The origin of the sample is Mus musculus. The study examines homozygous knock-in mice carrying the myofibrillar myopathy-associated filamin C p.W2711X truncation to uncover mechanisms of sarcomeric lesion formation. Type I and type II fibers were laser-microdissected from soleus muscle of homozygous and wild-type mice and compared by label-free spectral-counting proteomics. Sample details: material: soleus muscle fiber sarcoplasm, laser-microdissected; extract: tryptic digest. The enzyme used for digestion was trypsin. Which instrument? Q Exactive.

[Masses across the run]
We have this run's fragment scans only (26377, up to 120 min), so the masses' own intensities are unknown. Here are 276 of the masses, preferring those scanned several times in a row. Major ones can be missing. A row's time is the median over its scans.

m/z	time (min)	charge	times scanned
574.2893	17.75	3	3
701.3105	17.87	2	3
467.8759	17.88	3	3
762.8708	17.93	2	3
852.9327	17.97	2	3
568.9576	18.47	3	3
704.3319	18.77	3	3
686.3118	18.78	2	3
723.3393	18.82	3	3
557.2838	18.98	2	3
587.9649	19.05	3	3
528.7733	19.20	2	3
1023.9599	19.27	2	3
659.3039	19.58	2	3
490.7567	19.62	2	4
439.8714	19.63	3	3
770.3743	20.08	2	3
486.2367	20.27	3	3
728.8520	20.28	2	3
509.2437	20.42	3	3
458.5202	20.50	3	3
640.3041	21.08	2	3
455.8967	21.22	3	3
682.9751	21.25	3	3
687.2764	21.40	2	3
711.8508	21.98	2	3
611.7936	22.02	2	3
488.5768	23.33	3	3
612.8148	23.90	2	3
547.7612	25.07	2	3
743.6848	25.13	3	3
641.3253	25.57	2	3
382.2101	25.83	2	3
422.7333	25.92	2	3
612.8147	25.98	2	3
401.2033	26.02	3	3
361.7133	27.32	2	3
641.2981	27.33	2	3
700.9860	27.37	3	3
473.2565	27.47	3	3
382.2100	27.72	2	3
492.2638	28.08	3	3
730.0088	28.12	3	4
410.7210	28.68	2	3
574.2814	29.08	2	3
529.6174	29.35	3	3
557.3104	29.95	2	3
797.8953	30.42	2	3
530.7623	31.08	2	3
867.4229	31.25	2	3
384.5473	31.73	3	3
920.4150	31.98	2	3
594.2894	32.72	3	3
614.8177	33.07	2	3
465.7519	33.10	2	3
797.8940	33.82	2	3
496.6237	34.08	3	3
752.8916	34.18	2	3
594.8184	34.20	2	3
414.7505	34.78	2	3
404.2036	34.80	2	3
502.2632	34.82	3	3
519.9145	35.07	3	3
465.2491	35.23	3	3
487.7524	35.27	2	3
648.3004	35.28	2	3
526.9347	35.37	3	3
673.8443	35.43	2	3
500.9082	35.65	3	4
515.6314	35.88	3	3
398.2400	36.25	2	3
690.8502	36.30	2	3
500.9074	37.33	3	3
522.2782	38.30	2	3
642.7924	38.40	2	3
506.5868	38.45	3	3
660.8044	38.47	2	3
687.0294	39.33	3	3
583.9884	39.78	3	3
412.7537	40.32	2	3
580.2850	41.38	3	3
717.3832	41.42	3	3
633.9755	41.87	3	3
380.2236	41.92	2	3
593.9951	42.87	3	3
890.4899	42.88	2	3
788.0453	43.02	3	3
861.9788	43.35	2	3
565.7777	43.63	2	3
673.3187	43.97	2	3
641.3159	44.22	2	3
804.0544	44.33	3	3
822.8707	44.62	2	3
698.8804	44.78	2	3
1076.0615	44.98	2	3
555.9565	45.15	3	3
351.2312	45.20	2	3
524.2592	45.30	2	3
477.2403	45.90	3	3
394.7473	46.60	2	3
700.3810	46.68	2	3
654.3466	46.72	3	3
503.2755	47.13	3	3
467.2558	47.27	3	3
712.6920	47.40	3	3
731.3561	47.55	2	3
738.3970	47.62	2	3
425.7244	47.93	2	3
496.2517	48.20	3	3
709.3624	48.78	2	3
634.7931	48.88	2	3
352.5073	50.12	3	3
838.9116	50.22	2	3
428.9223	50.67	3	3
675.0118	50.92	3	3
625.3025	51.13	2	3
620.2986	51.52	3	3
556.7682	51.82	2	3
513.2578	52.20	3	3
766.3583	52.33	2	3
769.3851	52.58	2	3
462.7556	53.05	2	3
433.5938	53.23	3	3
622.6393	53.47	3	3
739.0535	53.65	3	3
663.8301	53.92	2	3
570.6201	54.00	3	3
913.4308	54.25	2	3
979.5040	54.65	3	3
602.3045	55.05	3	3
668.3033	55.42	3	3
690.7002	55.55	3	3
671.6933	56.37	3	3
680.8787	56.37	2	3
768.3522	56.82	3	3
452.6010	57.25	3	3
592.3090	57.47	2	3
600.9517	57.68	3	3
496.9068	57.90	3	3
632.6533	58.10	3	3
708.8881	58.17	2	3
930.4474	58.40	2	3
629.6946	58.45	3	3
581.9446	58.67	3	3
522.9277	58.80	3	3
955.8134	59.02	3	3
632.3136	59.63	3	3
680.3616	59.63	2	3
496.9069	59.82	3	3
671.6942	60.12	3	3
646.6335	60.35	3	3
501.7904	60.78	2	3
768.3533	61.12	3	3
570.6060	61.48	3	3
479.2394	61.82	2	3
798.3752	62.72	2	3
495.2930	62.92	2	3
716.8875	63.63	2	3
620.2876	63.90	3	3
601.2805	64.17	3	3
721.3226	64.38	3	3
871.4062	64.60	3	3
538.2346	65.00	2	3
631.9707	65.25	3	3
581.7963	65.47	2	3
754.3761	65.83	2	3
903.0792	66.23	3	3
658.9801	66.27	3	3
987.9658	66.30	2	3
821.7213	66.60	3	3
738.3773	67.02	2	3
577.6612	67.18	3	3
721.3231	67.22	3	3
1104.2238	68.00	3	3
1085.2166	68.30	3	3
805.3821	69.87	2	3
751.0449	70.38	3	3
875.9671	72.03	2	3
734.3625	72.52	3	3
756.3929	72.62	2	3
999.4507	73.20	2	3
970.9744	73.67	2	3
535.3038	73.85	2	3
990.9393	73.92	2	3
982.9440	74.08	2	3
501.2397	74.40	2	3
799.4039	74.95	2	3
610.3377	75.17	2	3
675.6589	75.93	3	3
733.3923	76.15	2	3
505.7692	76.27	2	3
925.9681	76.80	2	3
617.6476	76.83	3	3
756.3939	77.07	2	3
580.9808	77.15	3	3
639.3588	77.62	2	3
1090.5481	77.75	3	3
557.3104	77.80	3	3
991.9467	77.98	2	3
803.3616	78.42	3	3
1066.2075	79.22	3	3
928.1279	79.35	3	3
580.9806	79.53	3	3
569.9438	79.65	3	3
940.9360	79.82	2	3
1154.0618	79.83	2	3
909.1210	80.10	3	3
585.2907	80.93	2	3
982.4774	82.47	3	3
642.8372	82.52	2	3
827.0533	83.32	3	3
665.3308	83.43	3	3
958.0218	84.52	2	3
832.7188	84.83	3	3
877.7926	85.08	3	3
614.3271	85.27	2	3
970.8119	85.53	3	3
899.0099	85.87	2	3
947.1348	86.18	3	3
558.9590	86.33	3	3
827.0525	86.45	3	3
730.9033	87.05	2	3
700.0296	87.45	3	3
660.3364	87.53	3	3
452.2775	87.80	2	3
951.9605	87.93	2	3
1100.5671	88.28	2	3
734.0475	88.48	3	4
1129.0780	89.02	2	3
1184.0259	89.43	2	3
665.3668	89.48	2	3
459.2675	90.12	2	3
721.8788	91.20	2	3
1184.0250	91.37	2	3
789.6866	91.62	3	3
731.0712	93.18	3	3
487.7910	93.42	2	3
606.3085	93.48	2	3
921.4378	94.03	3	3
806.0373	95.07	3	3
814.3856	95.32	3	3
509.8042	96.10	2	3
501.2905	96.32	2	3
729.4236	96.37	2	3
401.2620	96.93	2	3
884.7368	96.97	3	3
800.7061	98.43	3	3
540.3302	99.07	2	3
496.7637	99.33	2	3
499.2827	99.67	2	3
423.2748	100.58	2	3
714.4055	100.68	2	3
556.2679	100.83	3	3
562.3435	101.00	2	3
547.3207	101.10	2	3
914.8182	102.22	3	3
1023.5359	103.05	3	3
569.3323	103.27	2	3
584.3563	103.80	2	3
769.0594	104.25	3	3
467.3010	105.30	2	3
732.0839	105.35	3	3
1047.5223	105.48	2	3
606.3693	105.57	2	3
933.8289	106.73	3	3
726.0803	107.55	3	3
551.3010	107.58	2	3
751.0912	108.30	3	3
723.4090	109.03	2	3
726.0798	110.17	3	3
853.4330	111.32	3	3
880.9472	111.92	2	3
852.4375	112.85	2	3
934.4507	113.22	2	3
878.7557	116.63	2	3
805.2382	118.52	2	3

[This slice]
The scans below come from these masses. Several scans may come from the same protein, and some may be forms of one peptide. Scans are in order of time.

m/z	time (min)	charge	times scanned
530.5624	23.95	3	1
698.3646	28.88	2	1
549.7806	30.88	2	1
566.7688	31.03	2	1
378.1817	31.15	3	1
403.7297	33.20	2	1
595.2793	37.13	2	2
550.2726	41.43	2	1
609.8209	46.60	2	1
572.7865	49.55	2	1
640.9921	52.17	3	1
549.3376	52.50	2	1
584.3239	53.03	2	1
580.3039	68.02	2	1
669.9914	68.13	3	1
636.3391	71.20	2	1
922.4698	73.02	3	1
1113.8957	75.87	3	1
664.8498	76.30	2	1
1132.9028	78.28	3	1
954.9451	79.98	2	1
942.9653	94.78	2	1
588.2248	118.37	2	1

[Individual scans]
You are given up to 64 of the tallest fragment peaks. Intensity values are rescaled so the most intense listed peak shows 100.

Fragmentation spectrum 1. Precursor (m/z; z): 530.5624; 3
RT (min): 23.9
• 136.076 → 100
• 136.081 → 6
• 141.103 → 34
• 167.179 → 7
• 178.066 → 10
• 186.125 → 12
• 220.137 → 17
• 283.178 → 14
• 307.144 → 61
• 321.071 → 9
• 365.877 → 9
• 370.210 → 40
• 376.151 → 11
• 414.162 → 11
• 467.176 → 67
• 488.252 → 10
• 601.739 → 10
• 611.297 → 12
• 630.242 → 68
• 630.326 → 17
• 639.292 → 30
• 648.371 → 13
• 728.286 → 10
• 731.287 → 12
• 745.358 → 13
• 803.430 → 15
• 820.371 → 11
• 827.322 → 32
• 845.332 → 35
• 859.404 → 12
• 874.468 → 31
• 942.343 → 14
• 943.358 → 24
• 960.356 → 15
Candidate: [+57.0215]-KPSPYDGGTYC[+57.0215]C[+57.0215]K
P(correct): 0.85
Not ruled out: K[+57.0215]PSPYDGGTYC[+57.0215]C[+57.0215]K 0.05
The fragments leave the site open.
Source protein: Myosin-binding protein C, slow-type (Mybpc1, Q6P6L5)
Assigned peaks (best match): 136.076 [immonium Y], 630.242 [y4], 467.176 [y3], 307.144 [y2], 370.210 [b3], 845.332 [y7], 827.322 [y7-H2O], 630.326 [b5], 960.356 [y8], 942.343 [y8-H2O], 283.178 [b2], 745.358 [b6], 731.287 [y5], 859.404 [b8], 186.125 [b1], 414.162 [y7-H2O²⁺], 376.151 [internal PYD], 601.739 [y10-H2O²⁺], 321.071 [internal C[+57.0215]C[+57.0215]]

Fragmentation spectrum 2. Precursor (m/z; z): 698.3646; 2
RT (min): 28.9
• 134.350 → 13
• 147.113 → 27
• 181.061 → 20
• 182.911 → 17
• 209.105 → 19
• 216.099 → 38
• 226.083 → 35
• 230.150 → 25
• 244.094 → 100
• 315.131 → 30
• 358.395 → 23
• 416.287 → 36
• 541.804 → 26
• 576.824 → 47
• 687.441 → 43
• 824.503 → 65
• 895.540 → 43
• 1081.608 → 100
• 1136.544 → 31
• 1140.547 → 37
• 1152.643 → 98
Candidate: NEAGEAHASIK[+27.9949]IK
P(correct): 0.85
Not ruled out: something else 0.15
Source protein: Myosin-binding protein C, slow-type (Mybpc1, Q6P6L5)
Assigned peaks: 244.094 [b2], 1081.608 [y10], 1152.643 [y11], 824.503 [y7], 576.824 [y11²⁺], 687.441 [y6], 895.540 [y8], 216.099 [a2], 416.287 [y3], 226.083 [b2-H2O], 1136.544 [b11], 315.131 [b3], 147.113 [y1], 209.105 [internal AH]

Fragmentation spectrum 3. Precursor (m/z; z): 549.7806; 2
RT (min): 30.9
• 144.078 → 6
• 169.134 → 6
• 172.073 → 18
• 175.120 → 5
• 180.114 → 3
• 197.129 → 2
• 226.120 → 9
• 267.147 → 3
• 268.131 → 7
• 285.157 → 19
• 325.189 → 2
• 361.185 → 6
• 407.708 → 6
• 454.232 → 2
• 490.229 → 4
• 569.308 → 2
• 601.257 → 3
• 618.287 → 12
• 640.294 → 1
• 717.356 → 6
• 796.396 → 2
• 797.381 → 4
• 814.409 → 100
Candidate: NGLPVQEGER
P(correct): 0.99
Source protein: Myosin-binding protein C, slow-type (Mybpc1, Q6P6L5)
Assigned peaks: 814.409 [y7], 285.157 [b3], 172.073 [b2], 618.287 [y5], 268.131 [b3-NH3], 361.185 [y3], 717.356 [y6], 144.078 [a2], 169.134 [internal PV-CO], 407.708 [y7²⁺], 175.120 [y1], 797.381 [y7-NH3], 490.229 [y4], 267.147 [b3-H2O], 601.257 [y5-NH3], 197.129 [internal PV], 325.189 [internal PVQ], 796.396 [y7-H2O], 454.232 [internal PVQE], 640.294 [internal PVQEGE]

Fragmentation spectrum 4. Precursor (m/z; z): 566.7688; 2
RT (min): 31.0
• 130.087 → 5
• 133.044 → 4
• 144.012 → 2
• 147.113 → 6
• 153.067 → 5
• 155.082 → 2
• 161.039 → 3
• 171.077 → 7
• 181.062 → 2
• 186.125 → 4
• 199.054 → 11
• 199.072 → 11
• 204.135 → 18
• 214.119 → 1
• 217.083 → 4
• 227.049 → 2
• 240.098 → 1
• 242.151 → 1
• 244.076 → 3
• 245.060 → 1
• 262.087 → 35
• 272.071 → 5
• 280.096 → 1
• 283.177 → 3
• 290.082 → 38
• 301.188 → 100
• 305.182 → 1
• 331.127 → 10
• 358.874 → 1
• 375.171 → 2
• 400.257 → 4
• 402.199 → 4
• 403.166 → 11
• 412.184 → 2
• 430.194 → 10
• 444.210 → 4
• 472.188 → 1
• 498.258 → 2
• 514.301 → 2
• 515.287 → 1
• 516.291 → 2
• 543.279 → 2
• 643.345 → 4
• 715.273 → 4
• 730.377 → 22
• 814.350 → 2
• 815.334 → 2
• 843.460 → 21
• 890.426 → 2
Candidate: C[+57.0215]EISENVPGK
P(correct): 0.99
Source protein: Myosin-binding protein C, slow-type (Mybpc1, Q6P6L5)
Assigned peaks: 301.188 [y3], 290.082 [b2], 262.087 [a2], 730.377 [y7], 843.460 [y8], 204.135 [y2], 403.166 [b3], 199.072 [internal SE-H2O], 430.194 [internal SENV], 331.127 [internal SEN], 147.113 [y1], 272.071 [b2-H2O], 130.087 [y1-NH3], 186.125 [y2-H2O], 715.273 [b6-H2O], 217.083 [internal SE], 133.044 [a1], 444.210 [internal ISEN], 643.345 [y6], 400.257 [y4], 283.177 [y3-H2O], 375.171 [a3], 155.082 [internal PG], 514.301 [y5], 815.334 [b7-NH3], 814.350 [b7-H2O], 214.119 [internal NV], 472.188 [b4-H2O]

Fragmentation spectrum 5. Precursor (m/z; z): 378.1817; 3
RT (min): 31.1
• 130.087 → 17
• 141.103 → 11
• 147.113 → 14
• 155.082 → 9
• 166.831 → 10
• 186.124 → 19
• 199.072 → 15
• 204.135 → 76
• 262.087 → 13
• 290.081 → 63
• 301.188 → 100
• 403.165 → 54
Same neutral mass as scan 4, at another charge and at about the same time. Shared peaks include that scan's b2, b3, y1, y2 and y3.
Candidate: C[+57.0215]EISENVPGK
P(correct): 0.99
Source protein: Myosin-binding protein C, slow-type (Mybpc1, Q6P6L5)
Assigned peaks: 301.188 [y3], 204.135 [y2], 290.081 [b2], 403.165 [b3], 186.124 [y2-H2O], 130.087 [y1-NH3], 147.113 [y1], 262.087 [a2], 155.082 [internal PG]

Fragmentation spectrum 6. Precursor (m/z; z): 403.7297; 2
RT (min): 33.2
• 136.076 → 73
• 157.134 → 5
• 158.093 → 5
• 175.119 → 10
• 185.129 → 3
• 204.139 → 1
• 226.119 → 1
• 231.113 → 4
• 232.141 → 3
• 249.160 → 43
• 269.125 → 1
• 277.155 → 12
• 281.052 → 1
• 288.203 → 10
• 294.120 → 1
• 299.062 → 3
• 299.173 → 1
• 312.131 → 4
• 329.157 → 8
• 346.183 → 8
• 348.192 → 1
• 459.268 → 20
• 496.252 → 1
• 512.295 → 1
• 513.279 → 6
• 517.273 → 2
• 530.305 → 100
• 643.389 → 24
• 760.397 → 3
Candidate: YLALNGR
P(correct): 0.99
Source protein: Myotilin (Myot, Q9JIF9)
Assigned peaks: 530.305 [y5], 136.076 [immonium Y], 249.160 [a2], 643.389 [y6], 459.268 [y4], 277.155 [b2], 175.119 [y1], 346.183 [y3], 329.157 [y3-NH3], 513.279 [y5-NH3], 158.093 [y1-NH3], 157.134 [internal LA-CO], 185.129 [internal LA], 232.141 [y2], 348.192 [b3], 299.173 [internal ALN]

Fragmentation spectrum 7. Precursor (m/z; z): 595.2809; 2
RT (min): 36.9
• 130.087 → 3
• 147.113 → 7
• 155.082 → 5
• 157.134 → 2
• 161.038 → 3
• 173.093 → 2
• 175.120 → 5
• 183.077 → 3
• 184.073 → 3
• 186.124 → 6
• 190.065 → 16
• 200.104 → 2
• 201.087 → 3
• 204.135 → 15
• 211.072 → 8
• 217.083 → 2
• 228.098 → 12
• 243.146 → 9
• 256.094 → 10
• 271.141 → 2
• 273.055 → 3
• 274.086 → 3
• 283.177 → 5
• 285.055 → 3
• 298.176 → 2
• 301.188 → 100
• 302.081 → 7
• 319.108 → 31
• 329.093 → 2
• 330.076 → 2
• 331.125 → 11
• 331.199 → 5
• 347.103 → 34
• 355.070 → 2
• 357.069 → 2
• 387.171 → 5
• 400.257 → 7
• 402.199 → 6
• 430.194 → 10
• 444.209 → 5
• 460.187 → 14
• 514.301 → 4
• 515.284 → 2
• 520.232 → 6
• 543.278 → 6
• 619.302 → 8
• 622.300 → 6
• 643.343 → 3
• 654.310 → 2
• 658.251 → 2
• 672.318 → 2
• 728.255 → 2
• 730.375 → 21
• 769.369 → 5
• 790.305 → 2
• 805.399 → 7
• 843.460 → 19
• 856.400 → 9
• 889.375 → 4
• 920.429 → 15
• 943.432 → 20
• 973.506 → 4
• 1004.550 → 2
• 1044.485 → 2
Compared with scan 5, the neutral mass is about 57.02 Da heavier. Shared peaks include scan 5's y1, y2 and y3. Moved by the same mass: that scan's b2 to 347.103, b3 to 460.187.
Candidate: [+57.0215]-C[+57.0215]EISENVPGK
P(correct): 0.60
Not ruled out: C[+57.0215]E[+57.0215]ISENVPGK 0.30
The fragments leave the site open.
Source protein: Myosin-binding protein C, slow-type (Mybpc1, Q6P6L5)
Assigned peaks (best match): 301.188 [y3], 347.103 [b2], 319.108 [a2], 730.375 [y7], 843.460 [y8], 190.065 [a1], 204.135 [y2], 460.187 [b3], 331.125 [internal SEN], 430.194 [internal SENV], 147.113 [y1], 400.257 [y4], 186.124 [y2-H2O], 444.209 [internal ISEN], 283.177 [y3-H2O], 155.082 [internal PG], 889.375 [b7], 514.301 [y5], 130.087 [y1-NH3], 643.343 [y6], 217.083 [internal SE], 790.305 [b6], 329.093 [b2-H2O], 658.251 [b5-H2O]

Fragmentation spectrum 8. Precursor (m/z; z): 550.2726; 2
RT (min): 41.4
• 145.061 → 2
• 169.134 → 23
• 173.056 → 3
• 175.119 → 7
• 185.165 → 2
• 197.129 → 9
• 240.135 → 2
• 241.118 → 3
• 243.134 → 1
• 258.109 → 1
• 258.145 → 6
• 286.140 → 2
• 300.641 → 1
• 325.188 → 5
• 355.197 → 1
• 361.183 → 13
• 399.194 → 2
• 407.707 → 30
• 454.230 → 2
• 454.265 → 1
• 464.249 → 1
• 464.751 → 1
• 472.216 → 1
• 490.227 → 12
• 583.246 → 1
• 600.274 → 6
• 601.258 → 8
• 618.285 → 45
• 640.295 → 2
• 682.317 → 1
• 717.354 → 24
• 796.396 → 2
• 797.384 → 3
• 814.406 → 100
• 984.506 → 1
Relative to scan 3, this peptide measures about 0.98 Da heavier. The peaks in common include scan 3's y1, y3, y4, y5, y6, y7 and y7²⁺. Moved by the same mass: that scan's b2 to 173.056, b3 to 286.140.
Candidate: N[+0.9840]GLPVQEGER
P(correct): 0.99
Source protein: Myosin-binding protein C, slow-type (Mybpc1, Q6P6L5)
Assigned peaks: 814.406 [y7], 618.285 [y5], 407.707 [y7²⁺], 717.354 [y6], 169.134 [internal PV-CO], 361.183 [y3], 490.227 [y4], 197.129 [internal PV], 601.258 [y5-NH3], 175.119 [y1], 258.145 [a3], 600.274 [y5-H2O], 325.188 [internal PVQ], 173.056 [b2], 797.384 [y7-NH3], 454.230 [internal PVQE], 145.061 [a2], 640.295 [internal PVQEGE], 399.194 [y7-NH3²⁺], 286.140 [b3], 984.506 [y9], 300.641 [y5-H2O²⁺], 472.216 [y4-H2O], 464.751 [y8²⁺+i], 464.249 [y8²⁺], 258.109 [internal QE]

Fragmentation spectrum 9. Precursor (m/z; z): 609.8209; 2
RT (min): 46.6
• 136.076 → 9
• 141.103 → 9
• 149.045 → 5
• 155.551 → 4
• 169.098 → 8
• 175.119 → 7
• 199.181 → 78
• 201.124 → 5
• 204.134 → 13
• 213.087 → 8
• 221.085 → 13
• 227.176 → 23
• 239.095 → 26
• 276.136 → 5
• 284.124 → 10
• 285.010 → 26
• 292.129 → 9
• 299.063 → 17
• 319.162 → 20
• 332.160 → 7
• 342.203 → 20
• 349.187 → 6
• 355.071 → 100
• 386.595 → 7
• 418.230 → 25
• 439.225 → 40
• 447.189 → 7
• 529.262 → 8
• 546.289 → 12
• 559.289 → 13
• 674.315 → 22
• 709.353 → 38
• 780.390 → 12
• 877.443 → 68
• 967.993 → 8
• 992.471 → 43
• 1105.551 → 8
Candidate: ILDPAYQVDK[+57.0215]
P(correct): 0.70
Not ruled out: ILDPAYQVD[+57.0215]K 0.05; something else 0.25
The fragments leave the site open.
Source protein: Myosin-binding protein C, slow-type (Mybpc1, Q6P6L5), if the peptide is right
Assigned peaks (best match): 199.181 [a2], 877.443 [y7], 992.471 [y8], 439.225 [y7²⁺], 709.353 [y5], 418.230 [y3], 227.176 [b2], 674.315 [internal PAYQVD], 342.203 [b3], 319.162 [y2], 204.134 [y1], 559.289 [internal PAYQV], 546.289 [y4], 780.390 [y6], 284.124 [internal DPA], 136.076 [immonium Y], 141.103 [internal PA-CO], 292.129 [internal YQ], 169.098 [internal PA], 529.262 [y4-NH3], 213.087 [internal DP], 1105.551 [y9], 332.160 [internal PAY], 447.189 [internal DPAY]

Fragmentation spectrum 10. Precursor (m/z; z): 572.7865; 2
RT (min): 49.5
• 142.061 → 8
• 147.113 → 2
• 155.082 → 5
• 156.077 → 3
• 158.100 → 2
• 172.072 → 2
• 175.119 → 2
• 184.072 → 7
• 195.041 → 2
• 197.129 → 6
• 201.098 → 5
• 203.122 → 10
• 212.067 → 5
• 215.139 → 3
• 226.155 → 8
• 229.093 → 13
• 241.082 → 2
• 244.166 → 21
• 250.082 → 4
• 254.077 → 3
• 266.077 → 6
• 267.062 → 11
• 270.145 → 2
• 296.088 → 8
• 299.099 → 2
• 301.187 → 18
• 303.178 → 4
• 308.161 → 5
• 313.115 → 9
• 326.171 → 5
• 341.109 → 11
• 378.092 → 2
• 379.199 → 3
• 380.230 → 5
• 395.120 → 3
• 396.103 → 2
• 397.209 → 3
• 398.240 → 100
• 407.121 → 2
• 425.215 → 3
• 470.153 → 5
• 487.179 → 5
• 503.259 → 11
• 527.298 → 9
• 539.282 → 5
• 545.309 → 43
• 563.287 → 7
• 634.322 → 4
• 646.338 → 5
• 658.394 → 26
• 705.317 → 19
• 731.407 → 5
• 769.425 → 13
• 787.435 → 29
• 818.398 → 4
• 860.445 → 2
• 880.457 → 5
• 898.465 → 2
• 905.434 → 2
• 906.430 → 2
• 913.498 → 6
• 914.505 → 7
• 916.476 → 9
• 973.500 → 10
Candidate: [+57.0215]-NGEEIFPGPK
P(correct): 0.85
Not ruled out: something else 0.15
Source protein: Myosin-binding protein C, slow-type (Mybpc1, Q6P6L5)
Assigned peaks: 398.240 [y4], 545.309 [y5], 787.435 [y7], 658.394 [y6], 244.166 [y2], 301.187 [y3], 229.093 [b2], 769.425 [y7-H2O], 341.109 [b3-NH3], 973.500 [y9], 916.476 [y8], 226.155 [y2-H2O], 470.153 [b4-NH3], 201.098 [a2], 155.082 [internal PG], 212.067 [b2-NH3], 380.230 [y4-H2O], 487.179 [b4], 898.465 [y8-H2O], 172.072 [b1], 147.113 [y1]

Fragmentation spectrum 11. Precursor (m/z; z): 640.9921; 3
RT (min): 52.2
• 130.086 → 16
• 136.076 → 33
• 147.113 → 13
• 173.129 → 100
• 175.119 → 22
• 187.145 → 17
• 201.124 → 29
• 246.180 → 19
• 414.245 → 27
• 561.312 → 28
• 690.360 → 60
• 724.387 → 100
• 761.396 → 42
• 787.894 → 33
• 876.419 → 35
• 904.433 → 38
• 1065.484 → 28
Candidate: [+57.0215]-RVTFEADENENITVVK
P(correct): 0.75
Not ruled out: something else 0.25
Source protein: MICOS complex subunit Mic19 (Chchd3, Q9CRB9), if the peptide is right
Assigned peaks: 173.129 [y3²⁺], 690.360 [b5], 761.396 [b6], 876.419 [b7], 201.124 [internal VT], 561.312 [b4], 414.245 [b3], 246.180 [y2], 130.086 [y1-NH3], 147.113 [y1]

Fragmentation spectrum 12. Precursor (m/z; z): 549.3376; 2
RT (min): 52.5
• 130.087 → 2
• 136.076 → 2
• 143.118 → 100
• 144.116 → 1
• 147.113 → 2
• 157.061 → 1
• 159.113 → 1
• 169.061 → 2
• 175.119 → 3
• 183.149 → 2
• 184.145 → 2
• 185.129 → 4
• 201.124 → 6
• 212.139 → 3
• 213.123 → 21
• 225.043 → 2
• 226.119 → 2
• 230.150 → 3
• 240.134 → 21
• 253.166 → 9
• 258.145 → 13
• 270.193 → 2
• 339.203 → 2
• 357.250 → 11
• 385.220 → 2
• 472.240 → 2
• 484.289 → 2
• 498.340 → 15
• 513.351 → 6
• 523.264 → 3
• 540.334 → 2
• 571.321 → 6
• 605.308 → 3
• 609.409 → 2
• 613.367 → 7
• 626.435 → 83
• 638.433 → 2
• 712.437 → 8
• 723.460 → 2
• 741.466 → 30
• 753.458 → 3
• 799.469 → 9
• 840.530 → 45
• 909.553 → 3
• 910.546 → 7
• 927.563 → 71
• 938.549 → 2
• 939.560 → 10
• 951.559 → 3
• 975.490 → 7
Candidate: [+57.0215]-LSVDLRPLK
P(correct): 0.85
Not ruled out: something else 0.15
Source protein: Myosin-binding protein C, slow-type (Mybpc1, Q6P6L5)
Assigned peaks: 143.118 [a1], 626.435 [y5], 927.563 [y8], 840.530 [y7], 741.466 [y6], 240.134 [b2-H2O], 258.145 [b2], 357.250 [y3], 513.351 [y4], 230.150 [a2], 909.553 [y8-H2O], 951.559 [b8], 270.193 [internal LR], 609.409 [y5-NH3], 385.220 [internal DLR], 472.240 [b4], 484.289 [internal VDLR], 339.203 [b3-H2O], 540.334 [p-H2O²⁺], 147.113 [y1], 130.087 [y1-NH3]

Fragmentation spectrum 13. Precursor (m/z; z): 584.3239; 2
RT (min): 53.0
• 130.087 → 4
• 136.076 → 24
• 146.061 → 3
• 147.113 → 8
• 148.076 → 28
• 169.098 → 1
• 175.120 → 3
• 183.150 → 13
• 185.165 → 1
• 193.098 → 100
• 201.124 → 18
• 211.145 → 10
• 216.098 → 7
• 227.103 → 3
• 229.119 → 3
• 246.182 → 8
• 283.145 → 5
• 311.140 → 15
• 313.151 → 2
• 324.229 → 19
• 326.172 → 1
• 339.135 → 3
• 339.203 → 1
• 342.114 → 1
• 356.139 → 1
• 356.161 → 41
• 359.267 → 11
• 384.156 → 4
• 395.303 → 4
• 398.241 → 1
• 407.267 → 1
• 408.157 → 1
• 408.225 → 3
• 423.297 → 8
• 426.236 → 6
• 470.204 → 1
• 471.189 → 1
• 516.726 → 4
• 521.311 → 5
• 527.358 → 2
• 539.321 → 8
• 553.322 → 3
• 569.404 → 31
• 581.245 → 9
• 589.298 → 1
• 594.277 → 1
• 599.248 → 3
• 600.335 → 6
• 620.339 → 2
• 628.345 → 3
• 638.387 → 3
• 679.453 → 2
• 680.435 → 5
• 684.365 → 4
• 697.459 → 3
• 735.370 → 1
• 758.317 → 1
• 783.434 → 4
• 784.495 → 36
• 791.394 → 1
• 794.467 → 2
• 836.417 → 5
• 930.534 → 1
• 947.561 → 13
Candidate: [+57.0215]-YYSQPILVK
P(correct): 0.85
Not ruled out: something else 0.15
Source protein: Myosin-binding protein C, slow-type (Mybpc1, Q6P6L5)
Assigned peaks: 193.098 [a1], 356.161 [a2], 784.495 [y7], 569.404 [y5], 136.076 [immonium Y], 324.229 [internal PIL], 947.561 [y8], 183.150 [internal PI-CO], 359.267 [y3], 211.145 [internal PI], 147.113 [y1], 423.297 [internal PILV], 246.182 [y2], 216.098 [internal SQ], 426.236 [internal SQPI], 680.435 [y6-NH3], 384.156 [b2], 130.087 [y1-NH3], 599.248 [b4], 697.459 [y6], 313.151 [internal SQP], 339.203 [internal QPI], 930.534 [y8-NH3], 471.189 [b3]

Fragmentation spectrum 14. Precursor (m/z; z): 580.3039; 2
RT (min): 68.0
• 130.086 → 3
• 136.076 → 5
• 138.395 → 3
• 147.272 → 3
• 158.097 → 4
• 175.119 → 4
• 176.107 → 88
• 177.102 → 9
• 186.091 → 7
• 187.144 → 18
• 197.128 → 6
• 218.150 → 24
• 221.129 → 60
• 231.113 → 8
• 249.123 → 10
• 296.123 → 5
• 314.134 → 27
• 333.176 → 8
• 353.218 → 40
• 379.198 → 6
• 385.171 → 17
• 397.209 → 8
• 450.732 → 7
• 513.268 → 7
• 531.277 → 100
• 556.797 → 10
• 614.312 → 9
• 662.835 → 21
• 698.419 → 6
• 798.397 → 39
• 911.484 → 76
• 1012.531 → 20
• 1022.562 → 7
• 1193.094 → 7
Candidate: FTIN[-17.0265]GLPTDAK
P(correct): 0.70
Not ruled out: something else 0.30
Source protein: Myosin-binding protein C, slow-type (Mybpc1, Q6P6L5), if the peptide is right
Assigned peaks: 531.277 [y5], 911.484 [y9], 221.129 [a2], 798.397 [y8], 314.134 [internal PTD], 218.150 [y2], 1012.531 [y10], 385.171 [internal PTDA], 249.123 [b2], 231.113 [b2-H2O], 333.176 [y3], 513.268 [y5-H2O], 296.123 [internal PTD-H2O], 130.086 [y1-NH3]

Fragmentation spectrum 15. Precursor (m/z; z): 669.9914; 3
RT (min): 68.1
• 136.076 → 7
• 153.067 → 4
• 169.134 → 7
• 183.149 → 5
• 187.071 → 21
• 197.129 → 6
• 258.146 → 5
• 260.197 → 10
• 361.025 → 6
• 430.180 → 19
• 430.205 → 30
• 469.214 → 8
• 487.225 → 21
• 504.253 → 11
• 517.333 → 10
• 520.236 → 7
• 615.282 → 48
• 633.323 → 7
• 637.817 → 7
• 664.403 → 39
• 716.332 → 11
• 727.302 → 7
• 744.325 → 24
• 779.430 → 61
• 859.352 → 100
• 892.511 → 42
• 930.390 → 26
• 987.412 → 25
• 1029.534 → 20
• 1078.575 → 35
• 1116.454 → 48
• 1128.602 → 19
Candidate: RSGEGQEDAGELDFSGLLK
P(correct): 0.99
Source protein: Myosin-binding protein C, slow-type (Mybpc1, Q6P6L5)
Assigned peaks: 859.352 [b8], 779.430 [y7], 615.282 [b6], 1116.454 [b11], 892.511 [y8], 664.403 [y6], 1078.575 [y10], 430.205 [b4], 930.390 [b9], 987.412 [b10], 744.325 [b7], 487.225 [b5], 187.071 [internal GE], 430.180 [b8²⁺], 716.332 [a7], 517.333 [y5], 260.197 [y2], 469.214 [b5-H2O], 727.302 [b7-NH3], 258.146 [internal SGL]

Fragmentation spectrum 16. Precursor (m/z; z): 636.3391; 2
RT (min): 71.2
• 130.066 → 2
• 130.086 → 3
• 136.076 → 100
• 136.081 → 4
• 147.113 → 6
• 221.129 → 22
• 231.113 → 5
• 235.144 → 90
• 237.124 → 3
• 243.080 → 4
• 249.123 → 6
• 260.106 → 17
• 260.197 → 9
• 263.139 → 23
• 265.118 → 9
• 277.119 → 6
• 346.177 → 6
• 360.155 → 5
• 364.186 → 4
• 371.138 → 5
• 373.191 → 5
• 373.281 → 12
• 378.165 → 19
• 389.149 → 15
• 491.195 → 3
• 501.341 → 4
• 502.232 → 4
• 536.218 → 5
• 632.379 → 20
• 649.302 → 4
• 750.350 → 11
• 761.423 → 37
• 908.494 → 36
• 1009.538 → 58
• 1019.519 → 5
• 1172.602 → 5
Candidate: VYTFEMQIIK
P(correct): 0.99
Source protein: Myosin-binding protein C, slow-type (Mybpc1, Q6P6L5)
Assigned peaks: 136.076 [immonium Y], 235.144 [a2], 1009.538 [y8], 761.423 [y6], 908.494 [y7], 263.139 [b2], 221.129 [internal TF-CO], 632.379 [y5], 378.165 [internal TFE], 260.106 [internal MQ], 389.149 [internal EMQ], 373.281 [y3], 260.197 [y2], 265.118 [internal YT], 147.113 [y1], 277.119 [internal FE], 249.123 [internal TF], 346.177 [b3-H2O], 1172.602 [y9], 371.138 [internal EMQ-H2O], 373.191 [internal MQI], 360.155 [internal TFE-H2O], 536.218 [internal FEMQ], 231.113 [internal TF-H2O], 501.341 [y4], 502.232 [internal EMQI], 364.186 [b3], 237.124 [internal YT-CO], 130.086 [y1-NH3]

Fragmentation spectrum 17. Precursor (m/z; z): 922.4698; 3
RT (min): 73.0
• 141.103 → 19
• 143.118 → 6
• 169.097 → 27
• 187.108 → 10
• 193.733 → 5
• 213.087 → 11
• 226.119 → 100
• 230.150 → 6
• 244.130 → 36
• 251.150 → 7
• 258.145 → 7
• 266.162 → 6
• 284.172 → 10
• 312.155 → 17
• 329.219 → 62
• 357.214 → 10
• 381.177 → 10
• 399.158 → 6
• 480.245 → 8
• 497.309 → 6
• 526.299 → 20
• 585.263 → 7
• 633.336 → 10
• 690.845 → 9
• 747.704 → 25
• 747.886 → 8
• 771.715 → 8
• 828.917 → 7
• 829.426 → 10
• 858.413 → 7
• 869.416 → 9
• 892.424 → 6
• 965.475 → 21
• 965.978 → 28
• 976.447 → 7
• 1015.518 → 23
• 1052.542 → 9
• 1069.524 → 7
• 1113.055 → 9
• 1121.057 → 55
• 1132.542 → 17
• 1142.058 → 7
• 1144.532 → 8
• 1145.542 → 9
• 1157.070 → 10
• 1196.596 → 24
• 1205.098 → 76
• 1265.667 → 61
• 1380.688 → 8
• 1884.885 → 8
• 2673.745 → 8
Candidate: VSGLPAPDVSWYLN[+0.9840]GRPVQSDELHK
P(correct): 0.90
Source protein: Myotilin (Myot, Q9JIF9)
Assigned peaks: 226.119 [b3-H2O], 1205.098 [y21²⁺], 329.219 [a4], 1265.667 [y11], 1121.057 [y19²⁺], 244.130 [b3], 965.978 [y16²⁺+i], 169.097 [b2-H2O], 1196.596 [y21-NH3²⁺], 965.475 [y16²⁺], 526.299 [y4], 312.155 [internal PDV], 213.087 [internal PD], 187.108 [b2], 829.426 [y14²⁺+i], 357.214 [b4], 381.177 [internal PAPD], 633.336 [y11²⁺], 284.172 [y2], 690.845 [y12²⁺], 1052.542 [y9], 1380.688 [y12], 480.245 [internal PAPDV], 251.150 [internal LH], 258.145 [internal SGL], 828.917 [y14²⁺], 266.162 [y2-H2O]

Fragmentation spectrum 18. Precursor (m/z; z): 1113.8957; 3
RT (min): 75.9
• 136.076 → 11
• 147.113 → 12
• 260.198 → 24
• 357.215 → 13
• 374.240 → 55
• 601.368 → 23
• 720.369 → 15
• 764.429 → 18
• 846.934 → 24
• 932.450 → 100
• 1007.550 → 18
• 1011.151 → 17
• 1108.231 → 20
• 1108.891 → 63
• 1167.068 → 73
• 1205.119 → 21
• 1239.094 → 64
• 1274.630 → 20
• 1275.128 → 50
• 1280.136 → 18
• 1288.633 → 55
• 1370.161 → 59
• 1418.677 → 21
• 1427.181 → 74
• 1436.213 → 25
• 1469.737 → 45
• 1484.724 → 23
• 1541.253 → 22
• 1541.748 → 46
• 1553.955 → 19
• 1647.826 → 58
Candidate: IRAESYPDSSTLVIDVAERDDSGVYNINLK
P(correct): 0.90
Source protein: Myosin-binding protein C, slow-type (Mybpc1, Q6P6L5)
Assigned peaks: 932.450 [b8], 1427.181 [b26²⁺], 1167.068 [b21²⁺], 1239.094 [b23²⁺], 1370.161 [b25²⁺], 1647.826 [b15], 1288.633 [b24²⁺], 374.240 [y3], 846.934 [y15²⁺], 260.198 [y2], 601.368 [y5], 1418.677 [b26-NH3²⁺], 1108.231 [p-NH3³⁺], 1007.550 [y9], 764.429 [y6], 720.369 [b6], 357.215 [y3-NH3], 147.113 [y1], 136.076 [immonium Y]

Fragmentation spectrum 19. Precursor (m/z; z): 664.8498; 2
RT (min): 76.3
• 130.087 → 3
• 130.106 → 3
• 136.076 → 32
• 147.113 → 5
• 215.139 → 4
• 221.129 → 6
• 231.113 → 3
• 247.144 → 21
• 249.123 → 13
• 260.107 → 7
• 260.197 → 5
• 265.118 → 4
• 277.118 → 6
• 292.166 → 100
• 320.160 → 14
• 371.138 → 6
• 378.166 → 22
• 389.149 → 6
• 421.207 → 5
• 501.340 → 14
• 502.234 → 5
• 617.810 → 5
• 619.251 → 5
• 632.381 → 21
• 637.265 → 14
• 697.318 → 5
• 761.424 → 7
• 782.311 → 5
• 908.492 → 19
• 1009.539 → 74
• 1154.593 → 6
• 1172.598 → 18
Relative to scan 16, the neutral mass is about 57.02 Da heavier. Recurring here: that scan's y1, y2, y4, y5, y6, y7, y8 and y9. Moved by the same mass: scan 16's b2 to 320.160, b3 to 421.207.
Candidate: [+57.0215]-VYTFEMQIIK
P(correct): 0.85
Not ruled out: something else 0.15
Source protein: Myosin-binding protein C, slow-type (Mybpc1, Q6P6L5)
Assigned peaks: 292.166 [a2], 1009.539 [y8], 136.076 [immonium Y], 378.166 [internal TFE], 632.381 [y5], 908.492 [y7], 1172.598 [y9], 501.340 [y4], 320.160 [b2], 249.123 [internal TF], 761.424 [y6], 260.107 [internal MQ], 389.149 [internal EMQ], 371.138 [internal EMQ-H2O], 1154.593 [y9-H2O], 221.129 [internal TF-CO], 277.118 [internal FE], 502.234 [internal EMQI], 147.113 [y1], 697.318 [b5], 260.197 [y2], 421.207 [b3], 265.118 [internal YT], 231.113 [internal TF-H2O], 130.087 [y1-NH3]

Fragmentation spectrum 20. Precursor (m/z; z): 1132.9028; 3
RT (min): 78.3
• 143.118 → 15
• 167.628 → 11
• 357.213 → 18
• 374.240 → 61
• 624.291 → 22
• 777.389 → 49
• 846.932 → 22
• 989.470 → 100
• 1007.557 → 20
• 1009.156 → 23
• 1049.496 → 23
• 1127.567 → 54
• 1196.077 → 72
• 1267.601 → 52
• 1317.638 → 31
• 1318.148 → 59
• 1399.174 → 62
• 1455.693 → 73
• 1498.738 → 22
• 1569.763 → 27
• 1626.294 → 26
Candidate: [+57.0215]-IRAESYPDSSTLVIDVAERDDSGVYNINLK
P(correct): 0.35
Not ruled out: something else 0.65
Source protein: Myosin-binding protein C, slow-type (Mybpc1, Q6P6L5), if the peptide is right
Assigned peaks: 989.470 [b8], 1455.693 [b26²⁺], 374.240 [y3], 1267.601 [b23²⁺], 777.389 [b6], 846.932 [y15²⁺], 1007.557 [y9], 357.213 [y3-NH3], 143.118 [a1]

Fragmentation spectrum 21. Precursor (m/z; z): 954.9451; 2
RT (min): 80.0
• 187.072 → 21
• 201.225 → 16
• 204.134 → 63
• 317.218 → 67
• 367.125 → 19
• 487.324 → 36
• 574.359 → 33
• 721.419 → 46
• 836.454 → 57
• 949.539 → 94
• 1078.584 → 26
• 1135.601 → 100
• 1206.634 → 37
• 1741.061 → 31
Candidate: not identified

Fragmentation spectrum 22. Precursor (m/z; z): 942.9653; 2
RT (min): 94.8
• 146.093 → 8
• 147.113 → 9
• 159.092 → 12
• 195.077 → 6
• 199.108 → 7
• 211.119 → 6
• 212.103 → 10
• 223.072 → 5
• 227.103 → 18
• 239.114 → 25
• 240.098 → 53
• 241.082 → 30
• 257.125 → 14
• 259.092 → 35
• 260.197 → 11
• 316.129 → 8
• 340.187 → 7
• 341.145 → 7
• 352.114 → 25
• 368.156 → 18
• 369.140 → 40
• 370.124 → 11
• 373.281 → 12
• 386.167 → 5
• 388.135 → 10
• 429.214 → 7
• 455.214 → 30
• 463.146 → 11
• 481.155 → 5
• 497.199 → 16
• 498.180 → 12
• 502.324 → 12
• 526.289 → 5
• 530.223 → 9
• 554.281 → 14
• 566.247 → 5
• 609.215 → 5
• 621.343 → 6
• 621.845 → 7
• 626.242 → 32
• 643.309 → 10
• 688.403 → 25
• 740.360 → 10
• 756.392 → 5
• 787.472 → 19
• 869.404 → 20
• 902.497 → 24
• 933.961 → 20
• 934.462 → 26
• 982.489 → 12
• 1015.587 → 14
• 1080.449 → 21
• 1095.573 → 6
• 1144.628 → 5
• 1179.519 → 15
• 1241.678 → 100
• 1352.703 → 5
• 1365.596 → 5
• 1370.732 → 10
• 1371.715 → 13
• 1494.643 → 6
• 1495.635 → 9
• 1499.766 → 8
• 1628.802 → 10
Candidate: QQEEEPEIDVWELLK
P(correct): 0.99
Source protein: Myosin-binding protein C, slow-type (Mybpc1, Q6P6L5)
Assigned peaks: 1241.678 [y10], 240.098 [b2-NH3], 369.140 [b3-NH3], 259.092 [internal EE], 626.242 [b5-H2O], 241.082 [internal EE-H2O], 455.214 [internal PEID], 934.462 [p-H2O²⁺+i], 239.114 [b2-H2O], 688.403 [y5], 902.497 [y7], 1080.449 [b9-H2O], 933.961 [p-H2O²⁺], 787.472 [y6], 368.156 [b3-H2O], 227.103 [internal EP], 497.199 [b4-H2O], 1179.519 [b10-H2O], 554.281 [internal PEIDV], 1015.587 [y8], 257.125 [b2], 502.324 [y4], 159.092 [immonium W], 498.180 [b4-NH3], 373.281 [y3], 370.124 [internal EEE-H2O], 260.197 [y2], 1370.732 [y11], 1628.802 [y13], 740.360 [internal PEIDVW], 388.135 [internal EEE], 1495.635 [b12-NH3], 147.113 [y1], 530.223 [internal DVWE], 1499.766 [y12], 316.129 [internal WE], 340.187 [internal PEI], 429.214 [internal WEL], 621.845 [y10²⁺+i], 199.108 [internal EP-CO], 1494.643 [b12-H2O], 621.343 [y10²⁺], 386.167 [b3], 1144.628 [y9], 1365.596 [b11-H2O], 1352.703 [y11-H2O]

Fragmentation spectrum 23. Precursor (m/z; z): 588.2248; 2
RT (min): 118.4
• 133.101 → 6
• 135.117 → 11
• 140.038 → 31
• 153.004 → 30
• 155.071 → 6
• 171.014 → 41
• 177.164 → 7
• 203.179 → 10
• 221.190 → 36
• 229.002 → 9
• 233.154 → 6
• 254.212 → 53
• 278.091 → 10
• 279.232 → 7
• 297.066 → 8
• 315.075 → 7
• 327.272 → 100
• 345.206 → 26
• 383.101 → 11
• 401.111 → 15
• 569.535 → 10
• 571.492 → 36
Candidate: no reliable match

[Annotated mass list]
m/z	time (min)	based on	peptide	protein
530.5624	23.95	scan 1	[+57.0215]-KPSPYDGGTYC[+57.0215]C[+57.0215]K (site uncertain)	Mybpc1
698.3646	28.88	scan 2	NEAGEAHASIK[+27.9949]IK	Mybpc1
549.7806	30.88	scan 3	NGLPVQEGER	Mybpc1
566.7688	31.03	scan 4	C[+57.0215]EISENVPGK	Mybpc1
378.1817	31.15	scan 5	C[+57.0215]EISENVPGK	Mybpc1
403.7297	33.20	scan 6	YLALNGR	Myot
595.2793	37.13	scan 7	[+57.0215]-C[+57.0215]EISENVPGK (site uncertain)	Mybpc1
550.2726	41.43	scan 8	N[+0.9840]GLPVQEGER	Mybpc1
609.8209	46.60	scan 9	ILDPAYQVDK[+57.0215] (uncertain)	Mybpc1, if the peptide is right
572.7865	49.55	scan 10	[+57.0215]-NGEEIFPGPK	Mybpc1
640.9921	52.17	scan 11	[+57.0215]-RVTFEADENENITVVK (uncertain)	Chchd3, if the peptide is right
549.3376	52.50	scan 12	[+57.0215]-LSVDLRPLK	Mybpc1
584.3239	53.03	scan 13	[+57.0215]-YYSQPILVK	Mybpc1
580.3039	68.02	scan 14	FTIN[-17.0265]GLPTDAK (uncertain)	Mybpc1, if the peptide is right
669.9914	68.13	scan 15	RSGEGQEDAGELDFSGLLK	Mybpc1
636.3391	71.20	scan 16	VYTFEMQIIK	Mybpc1
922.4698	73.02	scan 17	VSGLPAPDVSWYLN[+0.9840]GRPVQSDELHK	Myot
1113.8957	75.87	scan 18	IRAESYPDSSTLVIDVAERDDSGVYNINLK	Mybpc1
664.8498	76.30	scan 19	[+57.0215]-VYTFEMQIIK	Mybpc1
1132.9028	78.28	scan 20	[+57.0215]-IRAESYPDSSTLVIDVAERDDSGVYNINLK (only a guess)	Mybpc1, if the peptide is right
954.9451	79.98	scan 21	unknown	-
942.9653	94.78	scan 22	QQEEEPEIDVWELLK	Mybpc1
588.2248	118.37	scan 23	unknown	-

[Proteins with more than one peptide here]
- Scans 1, 2, 3, 4, 5, 7, 8, 10, 12, 13, 15, 16, 18, 19 and 22: 11 peptides of Myosin-binding protein C, slow-type (Mybpc1, Q6P6L5). These scans cover residues 123-132, 178-196, 202-216, 378-387, 427-435, 455-464, 468-477, 574-616, 806-814 and 1091-1103 of its 1124 residues. Scans 9, 14 and 20 may belong here too.
- Scans 6 and 17: 2 peptides of Myotilin (Myot, Q9JIF9). These scans cover residues 271-295 and 461-467 of its 496 residues.